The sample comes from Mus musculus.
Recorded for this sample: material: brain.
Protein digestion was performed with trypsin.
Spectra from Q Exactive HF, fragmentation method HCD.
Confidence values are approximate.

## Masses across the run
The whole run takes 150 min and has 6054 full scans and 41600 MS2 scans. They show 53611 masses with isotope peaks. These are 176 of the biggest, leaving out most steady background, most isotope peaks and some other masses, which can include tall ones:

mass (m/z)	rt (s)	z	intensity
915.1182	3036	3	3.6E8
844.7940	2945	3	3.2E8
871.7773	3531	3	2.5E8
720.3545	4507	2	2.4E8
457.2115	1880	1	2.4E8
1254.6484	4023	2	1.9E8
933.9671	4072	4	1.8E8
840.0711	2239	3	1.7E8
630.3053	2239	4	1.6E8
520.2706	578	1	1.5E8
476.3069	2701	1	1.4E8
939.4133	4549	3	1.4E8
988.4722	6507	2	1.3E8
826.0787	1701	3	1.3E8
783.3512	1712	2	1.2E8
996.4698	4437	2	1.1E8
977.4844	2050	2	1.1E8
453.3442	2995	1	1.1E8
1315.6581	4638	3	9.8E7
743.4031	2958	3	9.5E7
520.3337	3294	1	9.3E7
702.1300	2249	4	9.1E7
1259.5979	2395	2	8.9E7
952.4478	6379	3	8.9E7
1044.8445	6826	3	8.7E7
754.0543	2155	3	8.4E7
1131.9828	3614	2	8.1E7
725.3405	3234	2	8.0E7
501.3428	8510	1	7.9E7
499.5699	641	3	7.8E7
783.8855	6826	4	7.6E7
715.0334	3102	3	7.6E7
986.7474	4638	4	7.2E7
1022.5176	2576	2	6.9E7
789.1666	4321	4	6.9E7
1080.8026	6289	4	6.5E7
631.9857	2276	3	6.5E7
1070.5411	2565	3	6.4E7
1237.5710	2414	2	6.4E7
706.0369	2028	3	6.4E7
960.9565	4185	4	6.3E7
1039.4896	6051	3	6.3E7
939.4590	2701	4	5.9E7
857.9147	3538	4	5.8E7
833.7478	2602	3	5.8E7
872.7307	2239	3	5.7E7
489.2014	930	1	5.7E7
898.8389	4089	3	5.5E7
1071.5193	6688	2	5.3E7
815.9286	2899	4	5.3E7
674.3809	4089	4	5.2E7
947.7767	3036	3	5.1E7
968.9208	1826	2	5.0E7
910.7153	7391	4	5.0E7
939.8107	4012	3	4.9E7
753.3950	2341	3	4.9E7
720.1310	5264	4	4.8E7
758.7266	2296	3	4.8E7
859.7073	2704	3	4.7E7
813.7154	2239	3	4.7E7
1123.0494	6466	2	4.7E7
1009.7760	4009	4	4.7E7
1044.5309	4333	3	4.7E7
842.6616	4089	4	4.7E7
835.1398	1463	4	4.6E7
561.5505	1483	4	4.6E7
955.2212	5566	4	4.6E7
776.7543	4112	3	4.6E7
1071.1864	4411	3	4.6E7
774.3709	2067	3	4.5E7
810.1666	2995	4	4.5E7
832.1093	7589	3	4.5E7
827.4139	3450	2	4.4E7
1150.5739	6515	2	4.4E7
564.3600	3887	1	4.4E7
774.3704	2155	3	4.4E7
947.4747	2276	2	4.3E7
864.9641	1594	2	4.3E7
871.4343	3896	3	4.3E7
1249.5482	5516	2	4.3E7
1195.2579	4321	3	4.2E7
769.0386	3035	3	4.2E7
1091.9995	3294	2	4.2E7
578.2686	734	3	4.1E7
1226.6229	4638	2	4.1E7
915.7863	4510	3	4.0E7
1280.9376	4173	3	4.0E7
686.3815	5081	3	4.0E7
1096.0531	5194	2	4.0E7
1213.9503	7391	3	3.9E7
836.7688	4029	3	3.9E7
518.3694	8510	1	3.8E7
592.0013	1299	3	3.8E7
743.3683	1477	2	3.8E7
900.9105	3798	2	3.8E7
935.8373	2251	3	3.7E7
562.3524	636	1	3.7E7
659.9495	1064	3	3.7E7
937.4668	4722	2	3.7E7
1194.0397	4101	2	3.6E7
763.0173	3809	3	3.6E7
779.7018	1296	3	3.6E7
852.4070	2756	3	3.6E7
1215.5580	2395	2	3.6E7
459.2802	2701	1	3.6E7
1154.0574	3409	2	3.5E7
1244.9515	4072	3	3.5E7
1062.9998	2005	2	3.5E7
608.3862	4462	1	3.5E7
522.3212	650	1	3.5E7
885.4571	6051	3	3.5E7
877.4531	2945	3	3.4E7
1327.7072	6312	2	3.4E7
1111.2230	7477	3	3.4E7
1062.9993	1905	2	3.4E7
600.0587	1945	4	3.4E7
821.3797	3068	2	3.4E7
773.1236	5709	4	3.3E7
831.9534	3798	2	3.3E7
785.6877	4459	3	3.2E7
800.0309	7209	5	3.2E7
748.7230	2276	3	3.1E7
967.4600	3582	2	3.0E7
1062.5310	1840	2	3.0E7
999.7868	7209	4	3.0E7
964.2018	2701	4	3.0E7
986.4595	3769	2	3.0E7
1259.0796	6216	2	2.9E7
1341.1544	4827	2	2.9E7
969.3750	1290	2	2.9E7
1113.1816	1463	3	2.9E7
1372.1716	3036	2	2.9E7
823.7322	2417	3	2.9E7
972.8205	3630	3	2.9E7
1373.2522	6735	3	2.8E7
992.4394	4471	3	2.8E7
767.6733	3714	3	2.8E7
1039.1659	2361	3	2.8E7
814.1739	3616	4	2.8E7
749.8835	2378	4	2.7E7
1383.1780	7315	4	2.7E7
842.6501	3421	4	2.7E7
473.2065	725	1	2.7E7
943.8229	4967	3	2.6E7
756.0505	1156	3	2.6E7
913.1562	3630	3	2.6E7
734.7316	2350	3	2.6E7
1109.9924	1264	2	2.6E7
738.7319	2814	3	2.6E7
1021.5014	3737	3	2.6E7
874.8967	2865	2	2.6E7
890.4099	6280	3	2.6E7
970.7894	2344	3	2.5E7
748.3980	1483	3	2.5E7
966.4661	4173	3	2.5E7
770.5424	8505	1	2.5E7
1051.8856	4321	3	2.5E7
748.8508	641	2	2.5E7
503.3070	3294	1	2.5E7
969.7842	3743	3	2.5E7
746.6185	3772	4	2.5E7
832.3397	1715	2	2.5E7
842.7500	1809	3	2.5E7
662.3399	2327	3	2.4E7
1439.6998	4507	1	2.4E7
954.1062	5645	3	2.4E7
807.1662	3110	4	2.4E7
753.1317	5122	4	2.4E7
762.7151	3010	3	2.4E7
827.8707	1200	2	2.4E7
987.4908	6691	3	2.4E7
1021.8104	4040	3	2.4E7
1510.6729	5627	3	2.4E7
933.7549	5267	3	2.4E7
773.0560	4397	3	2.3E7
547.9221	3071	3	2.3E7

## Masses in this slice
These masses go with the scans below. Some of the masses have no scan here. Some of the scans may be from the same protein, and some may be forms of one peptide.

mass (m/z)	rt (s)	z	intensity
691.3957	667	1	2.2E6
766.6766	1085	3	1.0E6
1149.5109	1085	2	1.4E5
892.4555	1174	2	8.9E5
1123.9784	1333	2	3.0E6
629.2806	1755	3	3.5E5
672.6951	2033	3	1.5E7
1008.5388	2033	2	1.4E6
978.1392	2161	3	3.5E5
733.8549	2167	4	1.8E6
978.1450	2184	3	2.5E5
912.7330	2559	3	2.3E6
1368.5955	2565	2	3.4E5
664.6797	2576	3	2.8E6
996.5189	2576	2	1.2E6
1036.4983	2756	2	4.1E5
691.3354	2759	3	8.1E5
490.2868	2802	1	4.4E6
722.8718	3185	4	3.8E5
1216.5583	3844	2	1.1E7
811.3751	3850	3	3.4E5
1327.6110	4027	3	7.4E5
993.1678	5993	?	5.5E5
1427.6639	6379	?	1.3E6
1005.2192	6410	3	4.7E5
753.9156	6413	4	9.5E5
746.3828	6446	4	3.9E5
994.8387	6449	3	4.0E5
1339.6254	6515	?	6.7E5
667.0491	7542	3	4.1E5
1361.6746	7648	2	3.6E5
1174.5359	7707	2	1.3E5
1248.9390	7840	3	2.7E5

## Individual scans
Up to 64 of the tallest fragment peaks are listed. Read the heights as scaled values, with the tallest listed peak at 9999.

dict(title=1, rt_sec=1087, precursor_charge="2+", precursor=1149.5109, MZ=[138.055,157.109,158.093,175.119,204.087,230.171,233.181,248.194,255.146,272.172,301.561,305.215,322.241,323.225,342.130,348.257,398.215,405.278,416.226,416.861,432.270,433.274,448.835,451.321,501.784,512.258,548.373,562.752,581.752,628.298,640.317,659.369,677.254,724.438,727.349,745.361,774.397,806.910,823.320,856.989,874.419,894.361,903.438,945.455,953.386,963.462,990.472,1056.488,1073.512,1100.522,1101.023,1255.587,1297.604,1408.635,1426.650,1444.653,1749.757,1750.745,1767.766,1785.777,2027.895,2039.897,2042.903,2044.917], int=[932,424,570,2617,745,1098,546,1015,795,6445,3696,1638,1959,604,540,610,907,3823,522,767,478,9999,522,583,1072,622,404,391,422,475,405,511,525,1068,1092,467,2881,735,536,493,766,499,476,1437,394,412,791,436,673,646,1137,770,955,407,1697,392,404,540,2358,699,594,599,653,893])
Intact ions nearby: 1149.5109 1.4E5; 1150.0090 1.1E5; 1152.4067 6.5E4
Matched peaks:
| m/z | ion |
|---|---|
| 157.109 | y1-H2O |
| 158.093 | y1-NH3 |
| 175.119 | y1 |
| 255.146 | y2-NH3 |
| 272.172 | y2 |
| 305.215 | tag ion |
| 342.130 | PED internal |
| 398.215 | y4-H3PO4 |
| 405.278 | a1 |
| 433.274 | b1 |
| 512.258 | y5-H3PO4 |
| 628.298 | b8++ |
| 640.317 | y6-H3PO4 |
| 659.369 | b3 |
| 727.349 | y7-H3PO4 |
| 774.397 | b4 |
| 874.419 | y8-H3PO4 |
| 903.438 | b5 |
| 945.455 | y9-H3PO4 |
| 990.472 | b6 |
| 1073.512 | y10-H3PO4 |
| 1100.522 | precursor-H3PO4++ |
| 1101.023 | precursor-H3PO4++ isotope |
| 1255.587 | b8 |
| 1297.604 | y12-H3PO4 |
| 1426.650 | y13-H3PO4 |
| 1767.766 | y16-H3PO4 |
Leading candidate: [+304.2071]-QPEDESHQAFSQNGS[+79.9663]PR, very high

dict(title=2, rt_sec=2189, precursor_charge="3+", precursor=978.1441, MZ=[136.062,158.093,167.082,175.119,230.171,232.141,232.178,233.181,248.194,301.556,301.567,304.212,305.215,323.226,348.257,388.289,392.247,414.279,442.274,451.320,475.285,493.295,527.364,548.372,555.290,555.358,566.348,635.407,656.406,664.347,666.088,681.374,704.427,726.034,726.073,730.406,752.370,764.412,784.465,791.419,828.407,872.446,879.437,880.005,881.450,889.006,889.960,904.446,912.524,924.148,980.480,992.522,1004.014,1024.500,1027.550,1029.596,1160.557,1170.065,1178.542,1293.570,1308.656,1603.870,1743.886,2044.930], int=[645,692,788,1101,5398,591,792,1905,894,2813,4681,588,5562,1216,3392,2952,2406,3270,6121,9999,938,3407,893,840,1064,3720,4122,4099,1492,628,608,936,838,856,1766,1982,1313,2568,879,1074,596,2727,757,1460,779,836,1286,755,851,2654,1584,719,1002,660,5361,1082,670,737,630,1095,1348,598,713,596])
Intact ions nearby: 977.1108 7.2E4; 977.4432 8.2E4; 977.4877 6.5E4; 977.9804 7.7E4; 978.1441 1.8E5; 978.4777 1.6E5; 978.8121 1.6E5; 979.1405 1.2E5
Matched peaks:
| m/z | ion |
|---|---|
| 305.215 | tag ion |
| 414.279 | a1 |
| 442.274 | b1 |
| 451.320 | y1 |
| 527.364 | a2 |
| 555.358 | b2 |
| 566.348 | y2 |
| 656.406 | b3 |
| 664.347 | y3-NH3 |
| 681.374 | y3 |
| 764.412 | y4-CH4SO |
| 784.465 | b4 |
| 791.419 | b11++ |
| 828.407 | y4 |
| 879.437 | y5-CH4SO |
| 889.960 | b13-H3PO4++ |
| 904.446 | y13-H3PO4++ |
| 912.524 | b5 |
| 992.522 | y6-CH4SO |
| 1004.014 | b15-H3PO4++ |
| 1027.550 | b6 |
Leading candidate: [+304.2071]-HLTQQDTRPAEQS[+79.9663]LDM[+15.9949]DDK[+304.2071], very high

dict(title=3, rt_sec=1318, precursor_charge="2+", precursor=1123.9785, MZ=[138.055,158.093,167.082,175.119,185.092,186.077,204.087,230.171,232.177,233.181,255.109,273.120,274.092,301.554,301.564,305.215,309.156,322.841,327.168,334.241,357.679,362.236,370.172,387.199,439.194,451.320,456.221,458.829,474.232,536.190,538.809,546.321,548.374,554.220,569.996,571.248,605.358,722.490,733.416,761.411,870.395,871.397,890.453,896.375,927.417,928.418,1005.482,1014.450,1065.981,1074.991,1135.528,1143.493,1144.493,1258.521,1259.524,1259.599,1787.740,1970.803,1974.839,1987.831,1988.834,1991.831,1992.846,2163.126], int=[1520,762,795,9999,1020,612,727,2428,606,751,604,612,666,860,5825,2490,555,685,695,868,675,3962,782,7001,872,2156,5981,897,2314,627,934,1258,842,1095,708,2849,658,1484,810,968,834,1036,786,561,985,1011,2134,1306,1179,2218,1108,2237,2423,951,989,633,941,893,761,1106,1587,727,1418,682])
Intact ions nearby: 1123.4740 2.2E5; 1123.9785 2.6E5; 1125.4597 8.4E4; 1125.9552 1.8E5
Matched peaks:
| m/z | ion |
|---|---|
| 158.093 | y1-NH3 |
| 167.082 | PS-H2O internal |
| 175.119 | y1 |
| 185.092 | PS internal |
| 273.120 | y2-NH3 |
| 305.215 | tag ion |
| 334.241 | a1 |
| 362.236 | b1 |
| 370.172 | y3-NH3 |
| 387.199 | y3 |
| 456.221 | y4-H3PO4 |
| 536.190 | y4-H2O |
| 546.321 | b3 |
| 571.248 | y5-H3PO4 |
| 733.416 | a5 |
| 761.411 | b5 |
| 870.395 | y8-H3PO4 |
| 871.397 | y8-H3PO4 isotope |
| 890.453 | b6 |
| 927.417 | y9-H3PO4 |
| 928.418 | y9-H3PO4 isotope |
| 1005.482 | b7 |
| 1014.450 | y10-H3PO4 |
| 1143.493 | y11-H3PO4 |
| 1144.493 | y11-H3PO4 isotope |
| 1258.521 | y12-H3PO4 |
| 1259.524 | y12-H3PO4 isotope |
Leading candidate: [+304.2071]-GPSSQEDESGGLEDS[+79.9663]PDR at M+1, very high

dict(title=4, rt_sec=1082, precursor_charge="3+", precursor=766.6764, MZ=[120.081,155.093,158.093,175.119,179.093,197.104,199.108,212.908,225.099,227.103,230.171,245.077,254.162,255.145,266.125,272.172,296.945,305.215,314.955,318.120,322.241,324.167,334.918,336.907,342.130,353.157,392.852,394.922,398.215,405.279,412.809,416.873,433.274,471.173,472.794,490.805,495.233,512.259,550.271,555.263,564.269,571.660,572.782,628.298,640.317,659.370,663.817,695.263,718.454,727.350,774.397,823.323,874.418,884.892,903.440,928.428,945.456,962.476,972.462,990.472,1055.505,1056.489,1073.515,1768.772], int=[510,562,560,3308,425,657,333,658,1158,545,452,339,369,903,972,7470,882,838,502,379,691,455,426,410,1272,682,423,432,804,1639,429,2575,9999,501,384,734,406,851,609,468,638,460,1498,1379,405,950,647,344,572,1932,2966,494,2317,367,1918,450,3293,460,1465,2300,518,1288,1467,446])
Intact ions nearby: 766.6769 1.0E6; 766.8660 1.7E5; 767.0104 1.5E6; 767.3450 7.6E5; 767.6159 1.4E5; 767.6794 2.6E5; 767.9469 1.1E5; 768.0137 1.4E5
The same neutral mass as scan 1, at another charge and at about the same time. Recurring here: that scan's b1, b3, b4, b5, b6, b8++, y1 and y2.
Matched peaks:
| m/z | ion |
|---|---|
| 120.081 | imm. F |
| 158.093 | y1-NH3 |
| 175.119 | y1 |
| 197.104 | SH-CO internal |
| 199.108 | PE-CO internal |
| 225.099 | SH internal |
| 227.103 | PE internal |
| 245.077 | ED internal |
| 254.162 | y2-H2O |
| 255.145 | y2-NH3 |
| 266.125 | HQ internal |
| 272.172 | y2 |
| 305.215 | tag ion |
| 342.130 | PED internal |
| 353.157 | SHQ internal |
| 398.215 | y4-H3PO4 |
| 405.279 | a1 |
| 433.274 | b1 |
| 471.173 | PEDE internal |
| 512.259 | y5-H3PO4 |
| 555.263 | b7-H2O++ |
| 564.269 | b7++ |
| 628.298 | b8++ |
| 640.317 | y6-H3PO4 |
| 659.370 | b3 |
| 663.817 | b9++ |
| 695.263 | PEDESH internal |
| 727.350 | y7-H3PO4 |
| 774.397 | b4 |
| 874.418 | y8-H3PO4 |
| 903.440 | b5 |
| 945.456 | y9-H3PO4 |
| 962.476 | a6 |
| 972.462 | b6-H2O |
| 990.472 | b6 |
| 1073.515 | y10-H3PO4 |
Leading candidate: [+304.2071]-QPEDESHQAFSQNGS[+79.9663]PR, very high

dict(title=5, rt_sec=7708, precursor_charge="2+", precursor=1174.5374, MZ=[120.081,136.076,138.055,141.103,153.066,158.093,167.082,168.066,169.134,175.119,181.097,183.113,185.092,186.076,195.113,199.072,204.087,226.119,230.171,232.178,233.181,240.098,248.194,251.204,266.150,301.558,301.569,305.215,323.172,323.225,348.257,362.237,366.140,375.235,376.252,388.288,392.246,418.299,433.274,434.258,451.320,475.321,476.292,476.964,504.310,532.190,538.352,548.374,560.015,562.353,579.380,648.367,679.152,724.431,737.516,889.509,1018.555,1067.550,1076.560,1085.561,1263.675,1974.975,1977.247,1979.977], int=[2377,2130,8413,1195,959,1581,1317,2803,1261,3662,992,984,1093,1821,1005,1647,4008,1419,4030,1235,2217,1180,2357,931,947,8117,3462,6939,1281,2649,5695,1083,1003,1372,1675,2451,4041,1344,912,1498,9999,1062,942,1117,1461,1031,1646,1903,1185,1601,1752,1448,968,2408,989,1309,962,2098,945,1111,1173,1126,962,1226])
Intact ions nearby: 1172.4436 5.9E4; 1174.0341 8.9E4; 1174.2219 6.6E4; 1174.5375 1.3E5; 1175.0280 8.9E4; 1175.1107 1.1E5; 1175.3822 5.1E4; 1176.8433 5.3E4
Matched peaks:
| m/z | ion |
|---|---|
| 158.093 | y1-NH3 |
| 175.119 | y1 |
| 305.215 | tag ion |
| 375.235 | y3 |
| 392.246 | b1 |
| 648.367 | y6 |
| 889.509 | y8 |
| 1018.555 | y9 |
Leading candidate: [+304.2071]-SSS[+79.9663]SQGS[+79.9663]LMEQISSVVTR at M+1, very low; [+304.2071]-SSS[+79.9663]S[+79.9663]QGSLMEQISSVVTR at M+1, very low; [+304.2071]-SSSS[+79.9663]QGS[+79.9663]LMEQISSVVTR at M+1, very low; [+304.2071]-SS[+79.9663]SSQGS[+79.9663]LMEQISSVVTR at M+1, very low
Localization is not certain.

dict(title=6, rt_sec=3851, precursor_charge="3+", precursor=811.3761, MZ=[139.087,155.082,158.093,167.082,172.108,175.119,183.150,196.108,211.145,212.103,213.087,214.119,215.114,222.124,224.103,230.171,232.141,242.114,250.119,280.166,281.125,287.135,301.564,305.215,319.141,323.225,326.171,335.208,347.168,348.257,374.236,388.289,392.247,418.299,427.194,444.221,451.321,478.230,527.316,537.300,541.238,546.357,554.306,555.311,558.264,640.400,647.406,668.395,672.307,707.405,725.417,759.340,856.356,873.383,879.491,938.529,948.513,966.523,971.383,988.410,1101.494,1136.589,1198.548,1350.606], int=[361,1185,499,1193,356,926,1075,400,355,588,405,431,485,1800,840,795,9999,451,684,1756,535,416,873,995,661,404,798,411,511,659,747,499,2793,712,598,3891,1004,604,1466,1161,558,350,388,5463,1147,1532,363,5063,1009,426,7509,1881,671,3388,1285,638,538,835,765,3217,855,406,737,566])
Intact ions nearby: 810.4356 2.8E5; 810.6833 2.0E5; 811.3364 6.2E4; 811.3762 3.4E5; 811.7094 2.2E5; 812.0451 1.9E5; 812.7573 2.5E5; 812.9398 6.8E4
Matched peaks:
| m/z | ion |
|---|---|
| 155.082 | GP internal |
| 158.093 | y1-NH3 |
| 175.119 | y1 |
| 183.150 | PL-CO internal |
| 211.145 | PL internal |
| 212.103 | NP internal |
| 213.087 | PN[+0.9840] internal |
| 215.114 | y2-NH3 |
| 224.103 | PGS-H2O internal |
| 232.141 | y2 |
| 242.114 | PGS internal |
| 305.215 | tag ion |
| 326.171 | PLD internal |
| 347.168 | y3 |
| 392.247 | b1 |
| 427.194 | y4-NH3 |
| 444.221 | y4 |
| 527.316 | a2 |
| 537.300 | b2-H2O |
| 541.238 | y5-NH3 |
| 555.311 | b2 |
| 558.264 | y5 |
| 640.400 | a3 |
| 668.395 | b3 |
| 672.307 | y6 |
| 707.405 | b4-H2O |
| 725.417 | b4 |
| 759.340 | y7 |
| 856.356 | y8-NH3 |
| 873.383 | y8 |
| 879.491 | b6 |
| 938.529 | a7 |
| 948.513 | b7-H2O |
| 966.523 | b7 |
| 971.383 | y9-NH3 |
| 988.410 | y9 |
| 1101.494 | y10 |
| 1136.589 | b9-H3PO4 |
| 1198.548 | y11 |
Leading candidate: [+304.2071]-SYLGPGST[+79.9663]SPLDNSNNPN[+0.9840]GR, high

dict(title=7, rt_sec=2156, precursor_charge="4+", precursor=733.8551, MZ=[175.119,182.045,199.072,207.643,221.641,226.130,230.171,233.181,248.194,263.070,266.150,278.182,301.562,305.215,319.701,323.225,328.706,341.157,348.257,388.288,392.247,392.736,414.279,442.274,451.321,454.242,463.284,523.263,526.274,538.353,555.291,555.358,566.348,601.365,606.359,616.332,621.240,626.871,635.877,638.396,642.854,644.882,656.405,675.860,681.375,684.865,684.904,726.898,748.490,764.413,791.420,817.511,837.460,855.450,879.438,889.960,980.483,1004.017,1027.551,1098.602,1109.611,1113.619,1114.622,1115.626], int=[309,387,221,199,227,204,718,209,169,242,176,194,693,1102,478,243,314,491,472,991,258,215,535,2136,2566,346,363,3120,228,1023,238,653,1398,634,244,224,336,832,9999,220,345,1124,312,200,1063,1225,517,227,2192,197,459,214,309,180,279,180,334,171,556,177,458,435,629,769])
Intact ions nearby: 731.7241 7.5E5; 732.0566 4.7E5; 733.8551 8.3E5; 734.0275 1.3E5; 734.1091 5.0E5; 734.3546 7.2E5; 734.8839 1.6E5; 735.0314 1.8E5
Same neutral mass as scan 2, in a different charge state. Recurring here: scan 2's b1, b2, b3, b6, b11++, y1, y2 and y3.
Matched peaks:
| m/z | ion |
|---|---|
| 221.641 | b1++ |
| 278.182 | b2++ |
| 305.215 | tag ion |
| 319.701 | b3-H2O++ |
| 328.706 | b3++ |
| 392.736 | b4++ |
| 414.279 | a1 |
| 442.274 | b1 |
| 451.321 | y1 |
| 454.242 | RPAE internal |
| 555.358 | b2 |
| 566.348 | y2 |
| 638.396 | b3-H2O |
| 642.854 | b8++ |
| 656.405 | b3 |
| 681.375 | y3 |
| 726.898 | b10++ |
| 764.413 | y4-CH4SO |
| 791.420 | b11++ |
| 855.450 | b12++ |
| 879.438 | y5-CH4SO |
| 889.960 | b13-H3PO4++ |
| 1004.017 | b15-H3PO4++ |
| 1027.551 | b6 |
Leading candidate: [+304.2071]-HLTQQDTRPAEQS[+79.9663]LDM[+15.9949]DDK[+304.2071], very high

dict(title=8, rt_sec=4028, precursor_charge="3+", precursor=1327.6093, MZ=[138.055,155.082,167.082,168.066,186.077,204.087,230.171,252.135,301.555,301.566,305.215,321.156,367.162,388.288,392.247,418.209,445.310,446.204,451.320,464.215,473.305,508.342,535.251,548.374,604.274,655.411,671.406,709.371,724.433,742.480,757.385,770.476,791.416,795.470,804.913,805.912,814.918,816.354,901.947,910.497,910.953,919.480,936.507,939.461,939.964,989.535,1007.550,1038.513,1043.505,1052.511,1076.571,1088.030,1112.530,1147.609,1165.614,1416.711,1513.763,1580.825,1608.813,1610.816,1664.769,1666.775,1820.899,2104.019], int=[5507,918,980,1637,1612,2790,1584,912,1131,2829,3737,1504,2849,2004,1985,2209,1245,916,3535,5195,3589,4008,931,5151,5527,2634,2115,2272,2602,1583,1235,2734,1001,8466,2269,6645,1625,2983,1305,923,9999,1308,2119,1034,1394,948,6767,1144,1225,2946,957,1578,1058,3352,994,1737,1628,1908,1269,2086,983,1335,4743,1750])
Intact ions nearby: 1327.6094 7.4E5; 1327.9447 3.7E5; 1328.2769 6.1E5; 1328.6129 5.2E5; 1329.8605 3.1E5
Matched peaks:
| m/z | ion |
|---|---|
| 155.082 | PG internal |
| 252.135 | PPG internal |
| 305.215 | tag ion |
| 367.162 | PDGP internal |
| 392.247 | b1 |
| 451.320 | y1 |
| 464.215 | PPGPD internal |
| 508.342 | y2 |
| 535.251 | PPGPDA internal |
| 655.411 | y3 |
| 709.371 | b4 |
| 724.433 | y4-H3PO4 |
| 795.470 | y5-H3PO4 |
| 804.913 | b14++ |
| 901.947 | b16-H2O++ |
| 910.497 | y6-H3PO4 |
| 910.953 | b16++ |
| 919.480 | b6-NH3 |
| 936.507 | b6 |
| 939.461 | b17++ |
| 939.964 | b17++ isotope |
| 1007.550 | y7-H3PO4 |
| 1043.505 | b19-H2O++ |
| 1052.511 | b19++ |
| 1088.030 | b20++ |
| 1580.825 | a14 |
| 1608.813 | b14 |
| 1820.899 | b16 |
| 2104.019 | b19 |
Leading candidate: [+304.2071]-SSTEARPGTSTAGTPDGPEAPPGPDAS[+79.9663]PDAS[+79.9663]FGK[+304.2071], high

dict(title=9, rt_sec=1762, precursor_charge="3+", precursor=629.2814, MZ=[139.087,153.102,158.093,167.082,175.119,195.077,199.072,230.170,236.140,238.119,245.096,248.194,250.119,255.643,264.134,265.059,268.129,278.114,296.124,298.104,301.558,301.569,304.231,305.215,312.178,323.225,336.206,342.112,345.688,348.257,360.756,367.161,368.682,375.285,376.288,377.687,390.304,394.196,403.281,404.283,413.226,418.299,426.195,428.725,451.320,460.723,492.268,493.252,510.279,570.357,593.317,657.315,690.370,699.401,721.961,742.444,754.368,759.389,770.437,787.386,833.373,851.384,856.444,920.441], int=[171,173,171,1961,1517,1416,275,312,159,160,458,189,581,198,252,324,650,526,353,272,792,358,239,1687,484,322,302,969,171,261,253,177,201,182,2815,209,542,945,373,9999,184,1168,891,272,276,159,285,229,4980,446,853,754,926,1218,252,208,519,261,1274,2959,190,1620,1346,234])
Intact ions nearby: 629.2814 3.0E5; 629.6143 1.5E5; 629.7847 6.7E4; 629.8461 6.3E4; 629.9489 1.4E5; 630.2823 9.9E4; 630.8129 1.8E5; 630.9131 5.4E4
Matched peaks:
| m/z | ion |
|---|---|
| 158.093 | y1-NH3 |
| 175.119 | y1 |
| 245.096 | PM[+15.9949] internal |
| 255.643 | y4++ |
| 265.059 | PS[+79.9663] internal |
| 305.215 | tag ion |
| 312.178 | y2 |
| 345.688 | y6-CH4SO++ |
| 368.682 | y6-H2O++ |
| 376.288 | a1 |
| 377.687 | y6++ |
| 404.283 | b1 |
| 413.226 | y3 |
| 460.723 | y8-H3PO4++ |
| 492.268 | y4-H2O |
| 493.252 | y4-NH3 |
| 510.279 | y4 |
| 570.357 | b3-H3PO4 |
| 593.317 | y5-CH4SO |
| 657.315 | y5 |
| 690.370 | y6-CH4SO |
| 699.401 | b4-H3PO4 |
| 754.368 | y6 |
| 770.437 | b5-H3PO4 |
| 920.441 | y8-H3PO4 |
Leading candidate: [+304.2071]-VPS[+79.9663]EAPS[+79.9663]PM[+15.9949]PTHR, very high

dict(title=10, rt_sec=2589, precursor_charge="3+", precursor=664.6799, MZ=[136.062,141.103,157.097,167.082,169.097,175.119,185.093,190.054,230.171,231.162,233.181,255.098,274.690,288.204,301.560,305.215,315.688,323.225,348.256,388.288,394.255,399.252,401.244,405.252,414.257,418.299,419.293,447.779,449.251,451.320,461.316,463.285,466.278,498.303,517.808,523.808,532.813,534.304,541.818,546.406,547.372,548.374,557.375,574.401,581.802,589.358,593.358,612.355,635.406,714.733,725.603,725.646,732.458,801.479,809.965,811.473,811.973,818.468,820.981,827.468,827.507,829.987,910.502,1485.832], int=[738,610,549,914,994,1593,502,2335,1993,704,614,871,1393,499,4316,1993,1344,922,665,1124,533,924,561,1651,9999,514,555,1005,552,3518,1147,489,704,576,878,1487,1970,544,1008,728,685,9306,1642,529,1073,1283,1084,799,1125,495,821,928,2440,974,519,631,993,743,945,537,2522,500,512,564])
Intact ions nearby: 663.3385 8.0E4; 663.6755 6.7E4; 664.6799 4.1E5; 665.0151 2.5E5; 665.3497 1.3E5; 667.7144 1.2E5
Matched peaks:
| m/z | ion |
|---|---|
| 141.103 | PA-CO internal |
| 157.097 | PS-CO internal |
| 167.082 | PS-H2O internal |
| 169.097 | PA internal |
| 185.093 | PS internal |
| 231.162 | b1++ |
| 274.690 | y2++ |
| 305.215 | tag ion |
| 401.244 | y5-H3PO4++ |
| 414.257 | b5-H3PO4++ |
| 451.320 | y1 |
| 461.316 | b1 |
| 498.303 | b7-H3PO4++ |
| 546.406 | a2 |
| 548.374 | y2 |
| 557.375 | b2-NH3 |
| 574.401 | b2 |
| 581.802 | b8-H3PO4++ |
| 635.406 | y3 |
| 732.458 | y4 |
| 801.479 | y5-H3PO4 |
| 827.507 | b5-H3PO4 |
Leading candidate: [+304.2071]-RLPSS[+79.9663]PAS[+79.9663]PSPK[+304.2071], high; [+304.2071]-RLPS[+79.9663]SPAS[+79.9663]PSPK[+304.2071], very low
Localization is not certain.

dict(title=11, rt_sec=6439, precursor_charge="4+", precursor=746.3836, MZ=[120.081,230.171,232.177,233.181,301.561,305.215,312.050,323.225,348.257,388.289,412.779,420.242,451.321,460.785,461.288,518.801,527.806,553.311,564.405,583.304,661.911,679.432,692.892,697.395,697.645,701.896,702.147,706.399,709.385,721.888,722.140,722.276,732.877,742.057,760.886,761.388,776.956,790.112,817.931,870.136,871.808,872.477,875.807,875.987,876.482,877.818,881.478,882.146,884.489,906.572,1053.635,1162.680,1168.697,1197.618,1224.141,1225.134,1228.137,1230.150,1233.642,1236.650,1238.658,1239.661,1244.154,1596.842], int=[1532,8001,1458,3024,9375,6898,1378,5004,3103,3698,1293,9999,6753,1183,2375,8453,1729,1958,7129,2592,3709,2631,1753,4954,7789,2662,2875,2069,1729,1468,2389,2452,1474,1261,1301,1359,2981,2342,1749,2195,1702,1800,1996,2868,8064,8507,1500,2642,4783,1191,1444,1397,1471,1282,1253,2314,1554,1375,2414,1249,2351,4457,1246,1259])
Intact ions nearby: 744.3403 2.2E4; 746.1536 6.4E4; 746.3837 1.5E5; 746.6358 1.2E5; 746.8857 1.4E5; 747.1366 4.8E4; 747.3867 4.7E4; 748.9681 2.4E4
Matched peaks:
| m/z | ion |
|---|---|
| 120.081 | imm. F |
| 305.215 | tag ion |
| 420.242 | b1 |
| 451.321 | y1 |
| 461.288 | b3-H3PO4++ |
| 518.801 | b4-H3PO4++ |
| 564.405 | y2 |
| 661.911 | y9++ |
| 679.432 | y3 |
| 721.888 | precursor-H3PO4++++ |
| 722.140 | precursor-H3PO4++++ isotope |
| 776.956 | y11++ |
| 875.987 | y13-H3PO4++ |
| 906.572 | y5 |
| 1053.635 | y6 |
Leading candidate: [+304.2071]-DK[+304.2071]S[+79.9663]DS[+79.9663]ETEGLVFARDLK[+304.2071], high; [+304.2071]-DK[+304.2071]S[+79.9663]DSET[+79.9663]EGLVFARDLK[+304.2071], very low
Localization is not certain.

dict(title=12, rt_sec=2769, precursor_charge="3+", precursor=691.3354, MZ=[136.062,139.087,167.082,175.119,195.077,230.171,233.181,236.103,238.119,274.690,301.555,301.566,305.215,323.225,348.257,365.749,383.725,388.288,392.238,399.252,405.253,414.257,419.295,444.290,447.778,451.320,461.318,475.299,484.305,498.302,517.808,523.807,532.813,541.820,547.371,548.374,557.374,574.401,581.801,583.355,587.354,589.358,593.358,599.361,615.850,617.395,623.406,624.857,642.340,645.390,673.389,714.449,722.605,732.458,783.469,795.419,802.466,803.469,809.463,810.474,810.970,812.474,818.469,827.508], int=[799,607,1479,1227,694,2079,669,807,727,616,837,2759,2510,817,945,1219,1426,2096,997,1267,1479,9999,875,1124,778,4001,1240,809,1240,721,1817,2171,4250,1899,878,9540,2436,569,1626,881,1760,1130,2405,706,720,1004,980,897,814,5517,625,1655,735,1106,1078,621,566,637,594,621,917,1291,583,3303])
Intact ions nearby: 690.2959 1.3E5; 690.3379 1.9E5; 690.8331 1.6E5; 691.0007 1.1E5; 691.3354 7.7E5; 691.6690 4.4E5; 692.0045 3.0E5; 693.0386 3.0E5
Compared with scan 10, this peptide measures about 79.97 Da heavier. Recurring here: scan 10's b1, b2, y1, y2 and y2++.
Matched peaks:
| m/z | ion |
|---|---|
| 274.690 | y2++ |
| 305.215 | tag ion |
| 414.257 | b5-H3PO4++ |
| 451.320 | y1 |
| 461.318 | b1 |
| 498.302 | b7-H3PO4++ |
| 548.374 | y2 |
| 557.374 | b2-NH3 |
| 574.401 | b2 |
| 581.801 | b8-H3PO4++ |
| 617.395 | y3-H3PO4 |
| 714.449 | y4-H3PO4 |
| 827.508 | b5-H3PO4 |
Leading candidate: [+304.2071]-RLPSS[+79.9663]PAS[+79.9663]PS[+79.9663]PK[+304.2071], high; [+304.2071]-RLPS[+79.9663]SPAS[+79.9663]PS[+79.9663]PK[+304.2071], very low
Localization is not certain.

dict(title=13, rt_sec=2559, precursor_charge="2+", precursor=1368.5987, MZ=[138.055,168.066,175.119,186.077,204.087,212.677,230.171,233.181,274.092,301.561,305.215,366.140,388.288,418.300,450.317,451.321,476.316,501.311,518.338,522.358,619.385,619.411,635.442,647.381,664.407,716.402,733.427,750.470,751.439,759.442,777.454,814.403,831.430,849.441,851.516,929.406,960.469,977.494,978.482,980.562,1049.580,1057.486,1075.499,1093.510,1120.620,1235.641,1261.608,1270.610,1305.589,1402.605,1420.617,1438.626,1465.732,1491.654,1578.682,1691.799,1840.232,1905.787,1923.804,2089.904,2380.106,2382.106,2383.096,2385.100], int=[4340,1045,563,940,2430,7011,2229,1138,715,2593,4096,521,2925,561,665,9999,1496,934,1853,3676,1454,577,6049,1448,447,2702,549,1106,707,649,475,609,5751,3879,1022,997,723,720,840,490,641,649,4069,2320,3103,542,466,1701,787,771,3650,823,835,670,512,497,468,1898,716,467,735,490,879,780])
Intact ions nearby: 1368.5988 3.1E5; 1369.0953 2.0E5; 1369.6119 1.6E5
Matched peaks:
| m/z | ion |
|---|---|
| 305.215 | tag ion |
| 451.321 | y1 |
| 501.311 | b2-NH3 |
| 518.338 | b2 |
| 522.358 | y2 |
| 619.385 | a3 |
| 635.442 | y3 |
| 647.381 | b3 |
| 716.402 | b4-H2O |
| 750.470 | y4 |
| 831.430 | b5-H2O |
| 849.441 | b5 |
| 851.516 | y5 |
| 960.469 | b6-H2O |
| 978.482 | b6 |
| 980.562 | y6 |
| 1049.580 | y7-H3PO4 |
| 1075.499 | b7-H2O |
| 1093.510 | b7 |
| 1120.620 | y8-H3PO4 |
| 1235.641 | y9-H3PO4 |
| 1305.589 | b9-H3PO4 |
| 1420.617 | b10-H3PO4 |
| 1491.654 | b11-H3PO4 |
Leading candidate: [+304.2071]-GRESDEDT[+79.9663]EDAS[+79.9663]ETDLAK[+304.2071], high; [+304.2071]-GRES[+79.9663]DEDTEDAS[+79.9663]ETDLAK[+304.2071], very low
Localization is not certain.

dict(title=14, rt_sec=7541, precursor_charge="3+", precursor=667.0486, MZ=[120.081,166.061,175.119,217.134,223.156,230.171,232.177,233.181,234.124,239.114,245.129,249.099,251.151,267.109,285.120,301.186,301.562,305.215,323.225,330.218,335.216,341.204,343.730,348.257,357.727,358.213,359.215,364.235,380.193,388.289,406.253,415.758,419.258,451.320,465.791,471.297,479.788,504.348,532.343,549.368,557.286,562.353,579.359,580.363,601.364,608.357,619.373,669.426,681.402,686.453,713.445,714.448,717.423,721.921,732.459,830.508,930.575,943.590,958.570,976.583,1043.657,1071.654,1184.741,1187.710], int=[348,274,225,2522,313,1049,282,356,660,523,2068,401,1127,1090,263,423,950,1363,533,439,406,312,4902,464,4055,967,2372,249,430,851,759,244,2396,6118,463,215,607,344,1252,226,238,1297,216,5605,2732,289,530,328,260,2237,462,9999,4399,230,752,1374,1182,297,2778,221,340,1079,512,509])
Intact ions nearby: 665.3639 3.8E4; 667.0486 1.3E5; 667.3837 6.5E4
Matched peaks:
| m/z | ion |
|---|---|
| 120.081 | imm. F |
| 217.134 | PF-CO internal |
| 223.156 | LH-CO internal |
| 239.114 | HE-CO internal |
| 245.129 | PF internal |
| 249.099 | HE-H2O internal |
| 251.151 | LH internal |
| 267.109 | HE internal |
| 305.215 | tag ion |
| 358.213 | LPF internal |
| 359.215 | y3++ |
| 364.235 | ILH internal |
| 380.193 | LHE internal |
| 415.758 | y4++ |
| 419.258 | b1 |
| 451.320 | y1 |
| 471.297 | LPFI internal |
| 504.348 | a2 |
| 532.343 | b2 |
| 562.353 | y2-H2O |
| 580.363 | y2 |
| 601.364 | b3-H3PO4 |
| 608.357 | PFILH internal |
| 714.448 | b4-H3PO4 |
| 717.423 | y3 |
| 830.508 | y4 |
| 943.590 | y5 |
| 958.570 | b6-H3PO4 |
| 1071.654 | b7-H3PO4 |
| 1184.741 | b8-H3PO4 |
| 1187.710 | y7 |
Leading candidate: [+304.2071]-NLS[+79.9663]LPFILHEK[+304.2071], very high

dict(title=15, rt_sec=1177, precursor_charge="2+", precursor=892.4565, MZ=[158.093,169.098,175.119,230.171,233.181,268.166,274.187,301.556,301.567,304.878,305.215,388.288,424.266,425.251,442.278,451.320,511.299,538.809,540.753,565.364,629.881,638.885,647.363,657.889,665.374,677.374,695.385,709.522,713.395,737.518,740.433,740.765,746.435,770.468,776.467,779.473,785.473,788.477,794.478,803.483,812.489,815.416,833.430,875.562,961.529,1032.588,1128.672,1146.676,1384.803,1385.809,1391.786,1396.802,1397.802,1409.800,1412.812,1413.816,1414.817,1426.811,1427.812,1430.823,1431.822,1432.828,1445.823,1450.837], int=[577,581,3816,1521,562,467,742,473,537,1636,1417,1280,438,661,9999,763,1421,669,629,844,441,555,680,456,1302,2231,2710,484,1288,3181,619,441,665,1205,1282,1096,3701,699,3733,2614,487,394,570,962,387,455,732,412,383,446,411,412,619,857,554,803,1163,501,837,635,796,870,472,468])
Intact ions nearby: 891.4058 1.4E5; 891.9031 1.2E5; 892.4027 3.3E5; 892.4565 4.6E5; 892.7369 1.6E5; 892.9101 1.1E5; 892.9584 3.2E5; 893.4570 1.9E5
Matched peaks:
| m/z | ion |
|---|---|
| 158.093 | y1-NH3 |
| 175.119 | y1 |
| 268.166 | PAV internal |
| 274.187 | y2 |
| 305.215 | tag ion |
| 424.266 | y4-H2O |
| 425.251 | y4-NH3 |
| 442.278 | y4 |
| 511.299 | y5-H3PO4 |
| 695.385 | y7-H3PO4 |
| 709.522 | a1 |
| 737.518 | b1 |
Leading candidate: [+304.2071]-K[+304.2071]SS[+79.9663]PSS[+79.9663]PAVR, moderate; [+304.2071]-K[+304.2071]S[+79.9663]SPSS[+79.9663]PAVR, very low
Localization is not certain.

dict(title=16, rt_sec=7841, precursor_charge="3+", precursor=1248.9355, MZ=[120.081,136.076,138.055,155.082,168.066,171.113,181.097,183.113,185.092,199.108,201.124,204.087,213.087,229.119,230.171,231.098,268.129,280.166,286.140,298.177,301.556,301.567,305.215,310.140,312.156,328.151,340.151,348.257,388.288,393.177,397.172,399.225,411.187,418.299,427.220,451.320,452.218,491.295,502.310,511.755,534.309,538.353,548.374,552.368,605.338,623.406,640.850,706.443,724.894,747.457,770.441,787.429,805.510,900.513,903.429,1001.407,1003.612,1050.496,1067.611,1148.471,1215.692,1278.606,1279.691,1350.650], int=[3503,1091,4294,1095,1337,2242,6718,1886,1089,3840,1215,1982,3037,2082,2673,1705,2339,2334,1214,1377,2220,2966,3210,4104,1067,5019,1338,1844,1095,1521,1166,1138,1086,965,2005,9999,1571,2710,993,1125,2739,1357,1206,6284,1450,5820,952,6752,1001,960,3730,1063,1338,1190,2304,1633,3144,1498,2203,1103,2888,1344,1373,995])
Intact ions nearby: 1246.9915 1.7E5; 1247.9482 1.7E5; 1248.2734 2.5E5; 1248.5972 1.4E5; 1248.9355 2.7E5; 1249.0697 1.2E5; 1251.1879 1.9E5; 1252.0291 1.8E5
Matched peaks:
| m/z | ion |
|---|---|
| 120.081 | imm. F |
| 268.129 | SPT-H2O internal |
| 280.166 | PTV-H2O internal |
| 286.140 | SPT internal |
| 298.177 | PTV internal |
| 305.215 | tag ion |
| 310.140 | PDP internal |
| 312.156 | VPD internal |
| 328.151 | PTE internal |
| 411.187 | PDPT internal |
| 427.220 | PTEV internal |
| 451.320 | y1 |
| 491.295 | b1 |
| 502.310 | y7-CH4SO++ |
| 534.309 | y7++ |
| 552.368 | y2 |
| 605.338 | b2 |
| 623.406 | y3 |
| 706.443 | y4-CH4SO |
| 770.441 | y4 |
| 805.510 | y5-CH4SO |
| 903.429 | b5-H3PO4 |
| 1001.407 | b5 |
| 1003.612 | y7-CH4SO |
| 1050.496 | b6-H3PO4 |
| 1067.611 | y7 |
| 1148.471 | b6 |
| 1215.692 | y9-CH4SO |
| 1278.606 | b8-H3PO4 |
| 1279.691 | y9 |
Leading candidate: [+304.2071]-WNS[+79.9663]NDFIDAFASPTEVEGVPDPTVM[+15.9949]ATK[+304.2071] at M+2, high

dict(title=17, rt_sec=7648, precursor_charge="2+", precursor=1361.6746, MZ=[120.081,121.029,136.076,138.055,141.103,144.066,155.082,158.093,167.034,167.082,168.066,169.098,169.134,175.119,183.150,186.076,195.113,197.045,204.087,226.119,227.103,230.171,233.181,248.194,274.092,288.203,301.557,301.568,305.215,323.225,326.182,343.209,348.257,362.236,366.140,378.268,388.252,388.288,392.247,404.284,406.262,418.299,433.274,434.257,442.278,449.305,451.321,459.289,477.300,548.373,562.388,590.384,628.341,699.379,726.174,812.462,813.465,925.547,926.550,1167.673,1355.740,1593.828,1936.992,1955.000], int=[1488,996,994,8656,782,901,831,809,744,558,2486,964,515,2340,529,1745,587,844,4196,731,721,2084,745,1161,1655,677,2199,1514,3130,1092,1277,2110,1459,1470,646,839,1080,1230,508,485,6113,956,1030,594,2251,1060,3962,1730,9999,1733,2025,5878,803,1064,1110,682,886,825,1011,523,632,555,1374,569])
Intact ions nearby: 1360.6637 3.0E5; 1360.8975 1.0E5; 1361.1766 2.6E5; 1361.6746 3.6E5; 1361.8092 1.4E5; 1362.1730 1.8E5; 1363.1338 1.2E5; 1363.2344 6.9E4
Matched peaks: none made
Leading candidate: unidentified

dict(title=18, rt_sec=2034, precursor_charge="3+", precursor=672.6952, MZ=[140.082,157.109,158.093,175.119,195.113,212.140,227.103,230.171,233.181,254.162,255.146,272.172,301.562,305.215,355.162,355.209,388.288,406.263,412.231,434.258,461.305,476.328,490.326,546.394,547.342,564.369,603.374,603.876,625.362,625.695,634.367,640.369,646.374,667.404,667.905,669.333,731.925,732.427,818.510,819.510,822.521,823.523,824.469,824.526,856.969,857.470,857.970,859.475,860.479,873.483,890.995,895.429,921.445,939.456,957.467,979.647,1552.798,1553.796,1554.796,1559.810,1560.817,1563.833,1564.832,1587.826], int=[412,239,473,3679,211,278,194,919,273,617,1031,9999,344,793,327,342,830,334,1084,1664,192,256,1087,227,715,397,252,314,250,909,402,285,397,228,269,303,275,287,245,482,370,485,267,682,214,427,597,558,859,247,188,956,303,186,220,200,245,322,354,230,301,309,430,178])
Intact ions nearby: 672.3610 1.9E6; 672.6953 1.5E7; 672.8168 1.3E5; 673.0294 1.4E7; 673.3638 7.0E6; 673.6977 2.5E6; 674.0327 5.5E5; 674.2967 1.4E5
Matched peaks:
| m/z | ion |
|---|---|
| 157.109 | y1-H2O |
| 158.093 | y1-NH3 |
| 175.119 | y1 |
| 227.103 | PE internal |
| 254.162 | y2-H2O |
| 255.146 | y2-NH3 |
| 272.172 | y2 |
| 305.215 | tag ion |
| 355.162 | PEQ internal |
| 355.209 | y3-H3PO4 |
| 406.263 | a1 |
| 434.258 | b1 |
| 490.326 | b3++ |
| 546.394 | LK[+304.2071] internal |
| 547.342 | b2 |
| 603.374 | b5++ |
| 603.876 | b5++ isotope |
| 667.404 | b6++ |
| 667.905 | b6++ isotope |
| 731.925 | b7++ |
| 732.427 | b7++ isotope |
| 939.456 | y8-H3PO4 |
| 979.647 | b3 |
Leading candidate: [+304.2071]-ELK[+304.2071]PEQETT[+79.9663]PR, high

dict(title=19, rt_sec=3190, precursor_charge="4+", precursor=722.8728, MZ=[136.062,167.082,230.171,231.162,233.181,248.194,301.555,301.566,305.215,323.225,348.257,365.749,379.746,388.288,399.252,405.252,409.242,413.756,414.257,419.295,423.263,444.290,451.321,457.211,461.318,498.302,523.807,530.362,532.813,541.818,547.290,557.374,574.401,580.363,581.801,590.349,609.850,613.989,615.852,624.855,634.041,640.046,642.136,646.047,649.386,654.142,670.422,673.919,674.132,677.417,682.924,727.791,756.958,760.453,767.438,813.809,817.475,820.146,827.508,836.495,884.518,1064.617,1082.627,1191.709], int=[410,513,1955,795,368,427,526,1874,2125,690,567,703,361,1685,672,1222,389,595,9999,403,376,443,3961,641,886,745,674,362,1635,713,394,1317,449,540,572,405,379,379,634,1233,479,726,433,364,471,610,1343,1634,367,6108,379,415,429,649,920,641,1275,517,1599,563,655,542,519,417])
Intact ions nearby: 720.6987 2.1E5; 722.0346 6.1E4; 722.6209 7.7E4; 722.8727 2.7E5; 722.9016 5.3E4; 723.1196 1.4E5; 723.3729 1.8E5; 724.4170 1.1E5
Against scan 12, this peptide measures about 816.48 Da heavier. Shared peaks include scan 12's b1, b2 and y1.
Matched peaks:
| m/z | ion |
|---|---|
| 231.162 | b1++ |
| 305.215 | tag ion |
| 379.746 | b4++ |
| 409.242 | y5-H3PO4++ |
| 414.257 | b5-H3PO4++ |
| 451.321 | y1 |
| 461.318 | b1 |
| 498.302 | b7-H3PO4++ |
| 530.362 | PK[+304.2071] internal |
| 541.818 | b8-H3PO4++ |
| 547.290 | b7++ |
| 557.374 | b2-NH3 |
| 574.401 | b2 |
| 580.363 | y2 |
| 581.801 | b8-H2O++ |
| 590.349 | b9-H3PO4++ |
| 673.919 | y7-H3PO4++ |
| 677.417 | y3 |
| 760.453 | y4-H3PO4 |
| 817.475 | y5-H3PO4 |
| 827.508 | b5-H3PO4 |
| 1082.627 | b8-H3PO4 |
Leading candidate: [+304.2071]-RLPSS[+79.9663]PASPS[+79.9663]PK[+304.2071]GT[+79.9663]PEK[+304.2071], high

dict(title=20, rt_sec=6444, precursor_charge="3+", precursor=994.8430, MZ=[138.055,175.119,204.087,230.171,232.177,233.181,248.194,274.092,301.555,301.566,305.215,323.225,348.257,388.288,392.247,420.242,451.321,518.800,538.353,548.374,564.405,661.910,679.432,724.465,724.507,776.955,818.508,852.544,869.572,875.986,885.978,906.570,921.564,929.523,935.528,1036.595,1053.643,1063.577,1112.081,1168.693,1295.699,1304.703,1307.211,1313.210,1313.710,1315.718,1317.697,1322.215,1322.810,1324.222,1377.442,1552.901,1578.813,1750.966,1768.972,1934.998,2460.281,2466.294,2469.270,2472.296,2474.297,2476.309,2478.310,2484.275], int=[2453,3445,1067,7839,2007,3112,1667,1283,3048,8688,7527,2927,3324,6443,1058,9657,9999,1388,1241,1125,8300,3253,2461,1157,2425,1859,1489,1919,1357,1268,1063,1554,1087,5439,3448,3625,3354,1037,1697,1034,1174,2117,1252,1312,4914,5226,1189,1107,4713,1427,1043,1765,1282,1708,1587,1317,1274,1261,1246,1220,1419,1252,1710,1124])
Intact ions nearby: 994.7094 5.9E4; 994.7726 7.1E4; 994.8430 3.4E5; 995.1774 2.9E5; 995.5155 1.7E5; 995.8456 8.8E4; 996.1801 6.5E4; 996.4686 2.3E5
Same neutral mass as scan 11, at another charge and at about the same time. Recurring here: that scan's b1, y1, y2, y3, y5, y6, y9++ and y11++.
Matched peaks:
| m/z | ion |
|---|---|
| 305.215 | tag ion |
| 392.247 | a1 |
| 420.242 | b1 |
| 451.321 | y1 |
| 518.800 | b4-H3PO4++ |
| 564.405 | y2 |
| 661.910 | y9++ |
| 679.432 | y3 |
| 776.955 | y11++ |
| 818.508 | y4-NH3 |
| 852.544 | b2 |
| 875.986 | y13-H3PO4++ |
| 906.570 | y5 |
| 921.564 | b3-H3PO4 |
| 1036.595 | b4-H3PO4 |
| 1053.643 | y6 |
| 1322.810 | y9 |
| 1552.901 | y11 |
| 1750.966 | y13-H3PO4 |
Leading candidate: [+304.2071]-DK[+304.2071]S[+79.9663]DS[+79.9663]ETEGLVFARDLK[+304.2071], very high

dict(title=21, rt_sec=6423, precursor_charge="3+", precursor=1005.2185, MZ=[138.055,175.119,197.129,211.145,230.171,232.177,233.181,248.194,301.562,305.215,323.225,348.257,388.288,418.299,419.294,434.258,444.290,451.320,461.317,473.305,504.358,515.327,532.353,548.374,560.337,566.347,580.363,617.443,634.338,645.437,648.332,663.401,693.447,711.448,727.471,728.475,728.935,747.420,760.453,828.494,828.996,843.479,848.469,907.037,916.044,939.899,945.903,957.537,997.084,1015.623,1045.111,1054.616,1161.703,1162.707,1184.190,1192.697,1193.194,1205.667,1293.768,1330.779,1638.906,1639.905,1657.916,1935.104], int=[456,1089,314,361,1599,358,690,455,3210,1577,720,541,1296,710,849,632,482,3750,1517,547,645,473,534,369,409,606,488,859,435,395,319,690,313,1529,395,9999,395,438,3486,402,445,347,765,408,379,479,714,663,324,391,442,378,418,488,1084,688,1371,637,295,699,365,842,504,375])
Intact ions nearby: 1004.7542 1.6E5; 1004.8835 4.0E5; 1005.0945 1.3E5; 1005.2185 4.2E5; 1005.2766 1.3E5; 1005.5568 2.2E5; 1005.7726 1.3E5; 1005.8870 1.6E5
Matched peaks:
| m/z | ion |
|---|---|
| 197.129 | PV internal |
| 211.145 | PL internal |
| 305.215 | tag ion |
| 323.225 | b3++ |
| 451.320 | y1 |
| 461.317 | b1 |
| 504.358 | a2 |
| 515.327 | b2-NH3 |
| 532.353 | b2 |
| 566.347 | y2 |
| 617.443 | a3 |
| 645.437 | b3 |
| 663.401 | y3 |
| 728.475 | b4-H3PO4 |
| 760.453 | y4 |
| 828.494 | y12++ |
| 828.996 | y12++ isotope |
| 1045.111 | y17-H3PO4++ |
Leading candidate: [+304.2071]-RAIT[+79.9663]PPVAS[+79.9663]PVGRPLYLPPDK[+304.2071] at M+1, high

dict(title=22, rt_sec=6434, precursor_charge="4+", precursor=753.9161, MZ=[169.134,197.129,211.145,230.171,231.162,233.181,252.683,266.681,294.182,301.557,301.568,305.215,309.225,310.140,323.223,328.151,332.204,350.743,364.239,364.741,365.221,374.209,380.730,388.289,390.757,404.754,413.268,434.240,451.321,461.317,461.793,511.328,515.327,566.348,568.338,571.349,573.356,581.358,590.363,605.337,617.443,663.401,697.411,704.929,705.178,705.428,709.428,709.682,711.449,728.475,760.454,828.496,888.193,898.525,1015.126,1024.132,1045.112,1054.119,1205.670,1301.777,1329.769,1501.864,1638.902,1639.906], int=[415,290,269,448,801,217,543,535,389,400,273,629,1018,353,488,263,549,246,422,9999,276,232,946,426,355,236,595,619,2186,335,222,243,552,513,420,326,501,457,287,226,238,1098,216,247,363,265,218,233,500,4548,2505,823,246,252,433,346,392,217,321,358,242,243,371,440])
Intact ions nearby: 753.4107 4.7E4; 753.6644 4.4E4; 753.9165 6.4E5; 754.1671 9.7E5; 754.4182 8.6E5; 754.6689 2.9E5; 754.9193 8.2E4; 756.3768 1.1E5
Matched peaks:
| m/z | ion |
|---|---|
| 169.134 | PV-CO internal |
| 197.129 | PV internal |
| 211.145 | PL internal |
| 231.162 | b1++ |
| 266.681 | b2++ |
| 294.182 | PPV internal |
| 305.215 | tag ion |
| 310.140 | PPD internal |
| 323.223 | b3++ |
| 332.204 | y3++ |
| 364.741 | b4-H3PO4++ |
| 365.221 | PPVA internal |
| 374.209 | PLY internal |
| 380.730 | y4++ |
| 413.268 | b5-H3PO4++ |
| 451.321 | y1 |
| 461.317 | b1 |
| 461.793 | b6-H3PO4++ |
| 511.328 | b7-H3PO4++ |
| 515.327 | b2-NH3 |
| 566.348 | y2 |
| 617.443 | a3 |
| 663.401 | y3 |
| 728.475 | b4-H3PO4 |
| 760.454 | y4 |
| 828.496 | y12++ |
| 898.525 | y14-H3PO4++ |
| 1045.112 | y17-H3PO4++ |
Leading candidate: [+304.2071]-RAIT[+79.9663]PPVAS[+79.9663]PVGRPLYLPPDK[+304.2071], high

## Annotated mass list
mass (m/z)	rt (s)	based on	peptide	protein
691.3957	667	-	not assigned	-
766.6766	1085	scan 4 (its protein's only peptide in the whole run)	[+304.2071]-QPEDESHQAFSQNGS[+79.9663]PR	Magi3 (rests on one peptide)
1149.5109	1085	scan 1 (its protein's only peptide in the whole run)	[+304.2071]-QPEDESHQAFSQNGS[+79.9663]PR	Magi3 (rests on one peptide)
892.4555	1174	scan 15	[+304.2071]-K[+304.2071]SS[+79.9663]PSS[+79.9663]PAVR (site uncertain)	Trappc14
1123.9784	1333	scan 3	[+304.2071]-GPSSQEDESGGLEDS[+79.9663]PDR at M+1	Epb41l1
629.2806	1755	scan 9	[+304.2071]-VPS[+79.9663]EAPS[+79.9663]PM[+15.9949]PTHR	Slc6a17
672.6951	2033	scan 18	[+304.2071]-ELK[+304.2071]PEQETT[+79.9663]PR	Epb41l1
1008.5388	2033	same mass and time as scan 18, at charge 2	[+304.2071]-ELK[+304.2071]PEQETT[+79.9663]PR	Epb41l1
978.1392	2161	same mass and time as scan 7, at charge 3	[+304.2071]-HLTQQDTRPAEQS[+79.9663]LDM[+15.9949]DDK[+304.2071]	Epb41l1
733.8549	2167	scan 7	[+304.2071]-HLTQQDTRPAEQS[+79.9663]LDM[+15.9949]DDK[+304.2071]	Epb41l1
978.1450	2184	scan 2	[+304.2071]-HLTQQDTRPAEQS[+79.9663]LDM[+15.9949]DDK[+304.2071]	Epb41l1
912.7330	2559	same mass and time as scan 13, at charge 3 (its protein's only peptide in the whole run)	[+304.2071]-GRESDEDT[+79.9663]EDAS[+79.9663]ETDLAK[+304.2071] (site uncertain)	Suds3 (rests on one peptide)
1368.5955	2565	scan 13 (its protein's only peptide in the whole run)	[+304.2071]-GRESDEDT[+79.9663]EDAS[+79.9663]ETDLAK[+304.2071] (site uncertain)	Suds3 (rests on one peptide)
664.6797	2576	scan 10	[+304.2071]-RLPSS[+79.9663]PAS[+79.9663]PSPK[+304.2071] (site uncertain)	Epb41l1
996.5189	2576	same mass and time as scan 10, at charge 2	[+304.2071]-RLPSS[+79.9663]PAS[+79.9663]PSPK[+304.2071] (site uncertain)	Epb41l1
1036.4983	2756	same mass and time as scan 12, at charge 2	[+304.2071]-RLPSS[+79.9663]PAS[+79.9663]PS[+79.9663]PK[+304.2071] (site uncertain)	Epb41l1
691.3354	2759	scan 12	[+304.2071]-RLPSS[+79.9663]PAS[+79.9663]PS[+79.9663]PK[+304.2071] (site uncertain)	Epb41l1
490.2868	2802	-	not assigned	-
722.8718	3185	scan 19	[+304.2071]-RLPSS[+79.9663]PASPS[+79.9663]PK[+304.2071]GT[+79.9663]PEK[+304.2071]	Epb41l1
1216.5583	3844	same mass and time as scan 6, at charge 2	[+304.2071]-SYLGPGST[+79.9663]SPLDNSNNPN[+0.9840]GR	Slc6a17
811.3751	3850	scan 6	[+304.2071]-SYLGPGST[+79.9663]SPLDNSNNPN[+0.9840]GR	Slc6a17
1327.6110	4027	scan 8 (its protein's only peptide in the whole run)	[+304.2071]-SSTEARPGTSTAGTPDGPEAPPGPDAS[+79.9663]PDAS[+79.9663]FGK[+304.2071]	Pitpnm1 (rests on one peptide)
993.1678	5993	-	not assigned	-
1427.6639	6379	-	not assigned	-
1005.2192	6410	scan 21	[+304.2071]-RAIT[+79.9663]PPVAS[+79.9663]PVGRPLYLPPDK[+304.2071] at M+1	Trappc14
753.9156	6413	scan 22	[+304.2071]-RAIT[+79.9663]PPVAS[+79.9663]PVGRPLYLPPDK[+304.2071]	Trappc14
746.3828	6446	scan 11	[+304.2071]-DK[+304.2071]S[+79.9663]DS[+79.9663]ETEGLVFARDLK[+304.2071] (site uncertain)	Epb41l1
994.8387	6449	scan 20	[+304.2071]-DK[+304.2071]S[+79.9663]DS[+79.9663]ETEGLVFARDLK[+304.2071]	Epb41l1
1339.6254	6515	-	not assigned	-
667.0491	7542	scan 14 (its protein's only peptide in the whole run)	[+304.2071]-NLS[+79.9663]LPFILHEK[+304.2071]	Slc7a2 (rests on one peptide)
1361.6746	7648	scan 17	not assigned	-
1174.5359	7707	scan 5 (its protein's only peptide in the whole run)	[+304.2071]-SSS[+79.9663]SQGS[+79.9663]LMEQISSVVTR at M+1 (only a guess)	Grm5, if the peptide is right (rests on one peptide)
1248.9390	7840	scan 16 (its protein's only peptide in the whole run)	[+304.2071]-WNS[+79.9663]NDFIDAFASPTEVEGVPDPTVM[+15.9949]ATK[+304.2071] at M+2	Pitpnm1 (rests on one peptide)

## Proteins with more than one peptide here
- Scans 2, 3, 7, 10, 11, 12, 18, 19 and 20: 6 peptides of Erythrocyte membrane protein band 4.1 like 1 (Epb41l1, E9PV14). These scans cover residues 48-66, 480-490, 536-552 and 1323-1357 of its 1556 residues.
- Scans 6 and 9: 2 peptides of Sodium-dependent neutral amino acid transporter SLC6A17 (Slc6a17, Q8BJI1). These scans cover residues 680-712 of its 727 residues.
- Scans 8 and 16: 2 peptides of Membrane-associated phosphatidylinositol transfer protein 1 (Pitpnm1, O35954). These scans cover residues 274-307 and 371-398 of its 1243 residues.
- Scans 15, 21 and 22: 2 peptides of Trafficking protein particle complex subunit 14 (Trappc14, Q3UTZ3). These scans cover residues 493-502 and 538-558 of its 580 residues.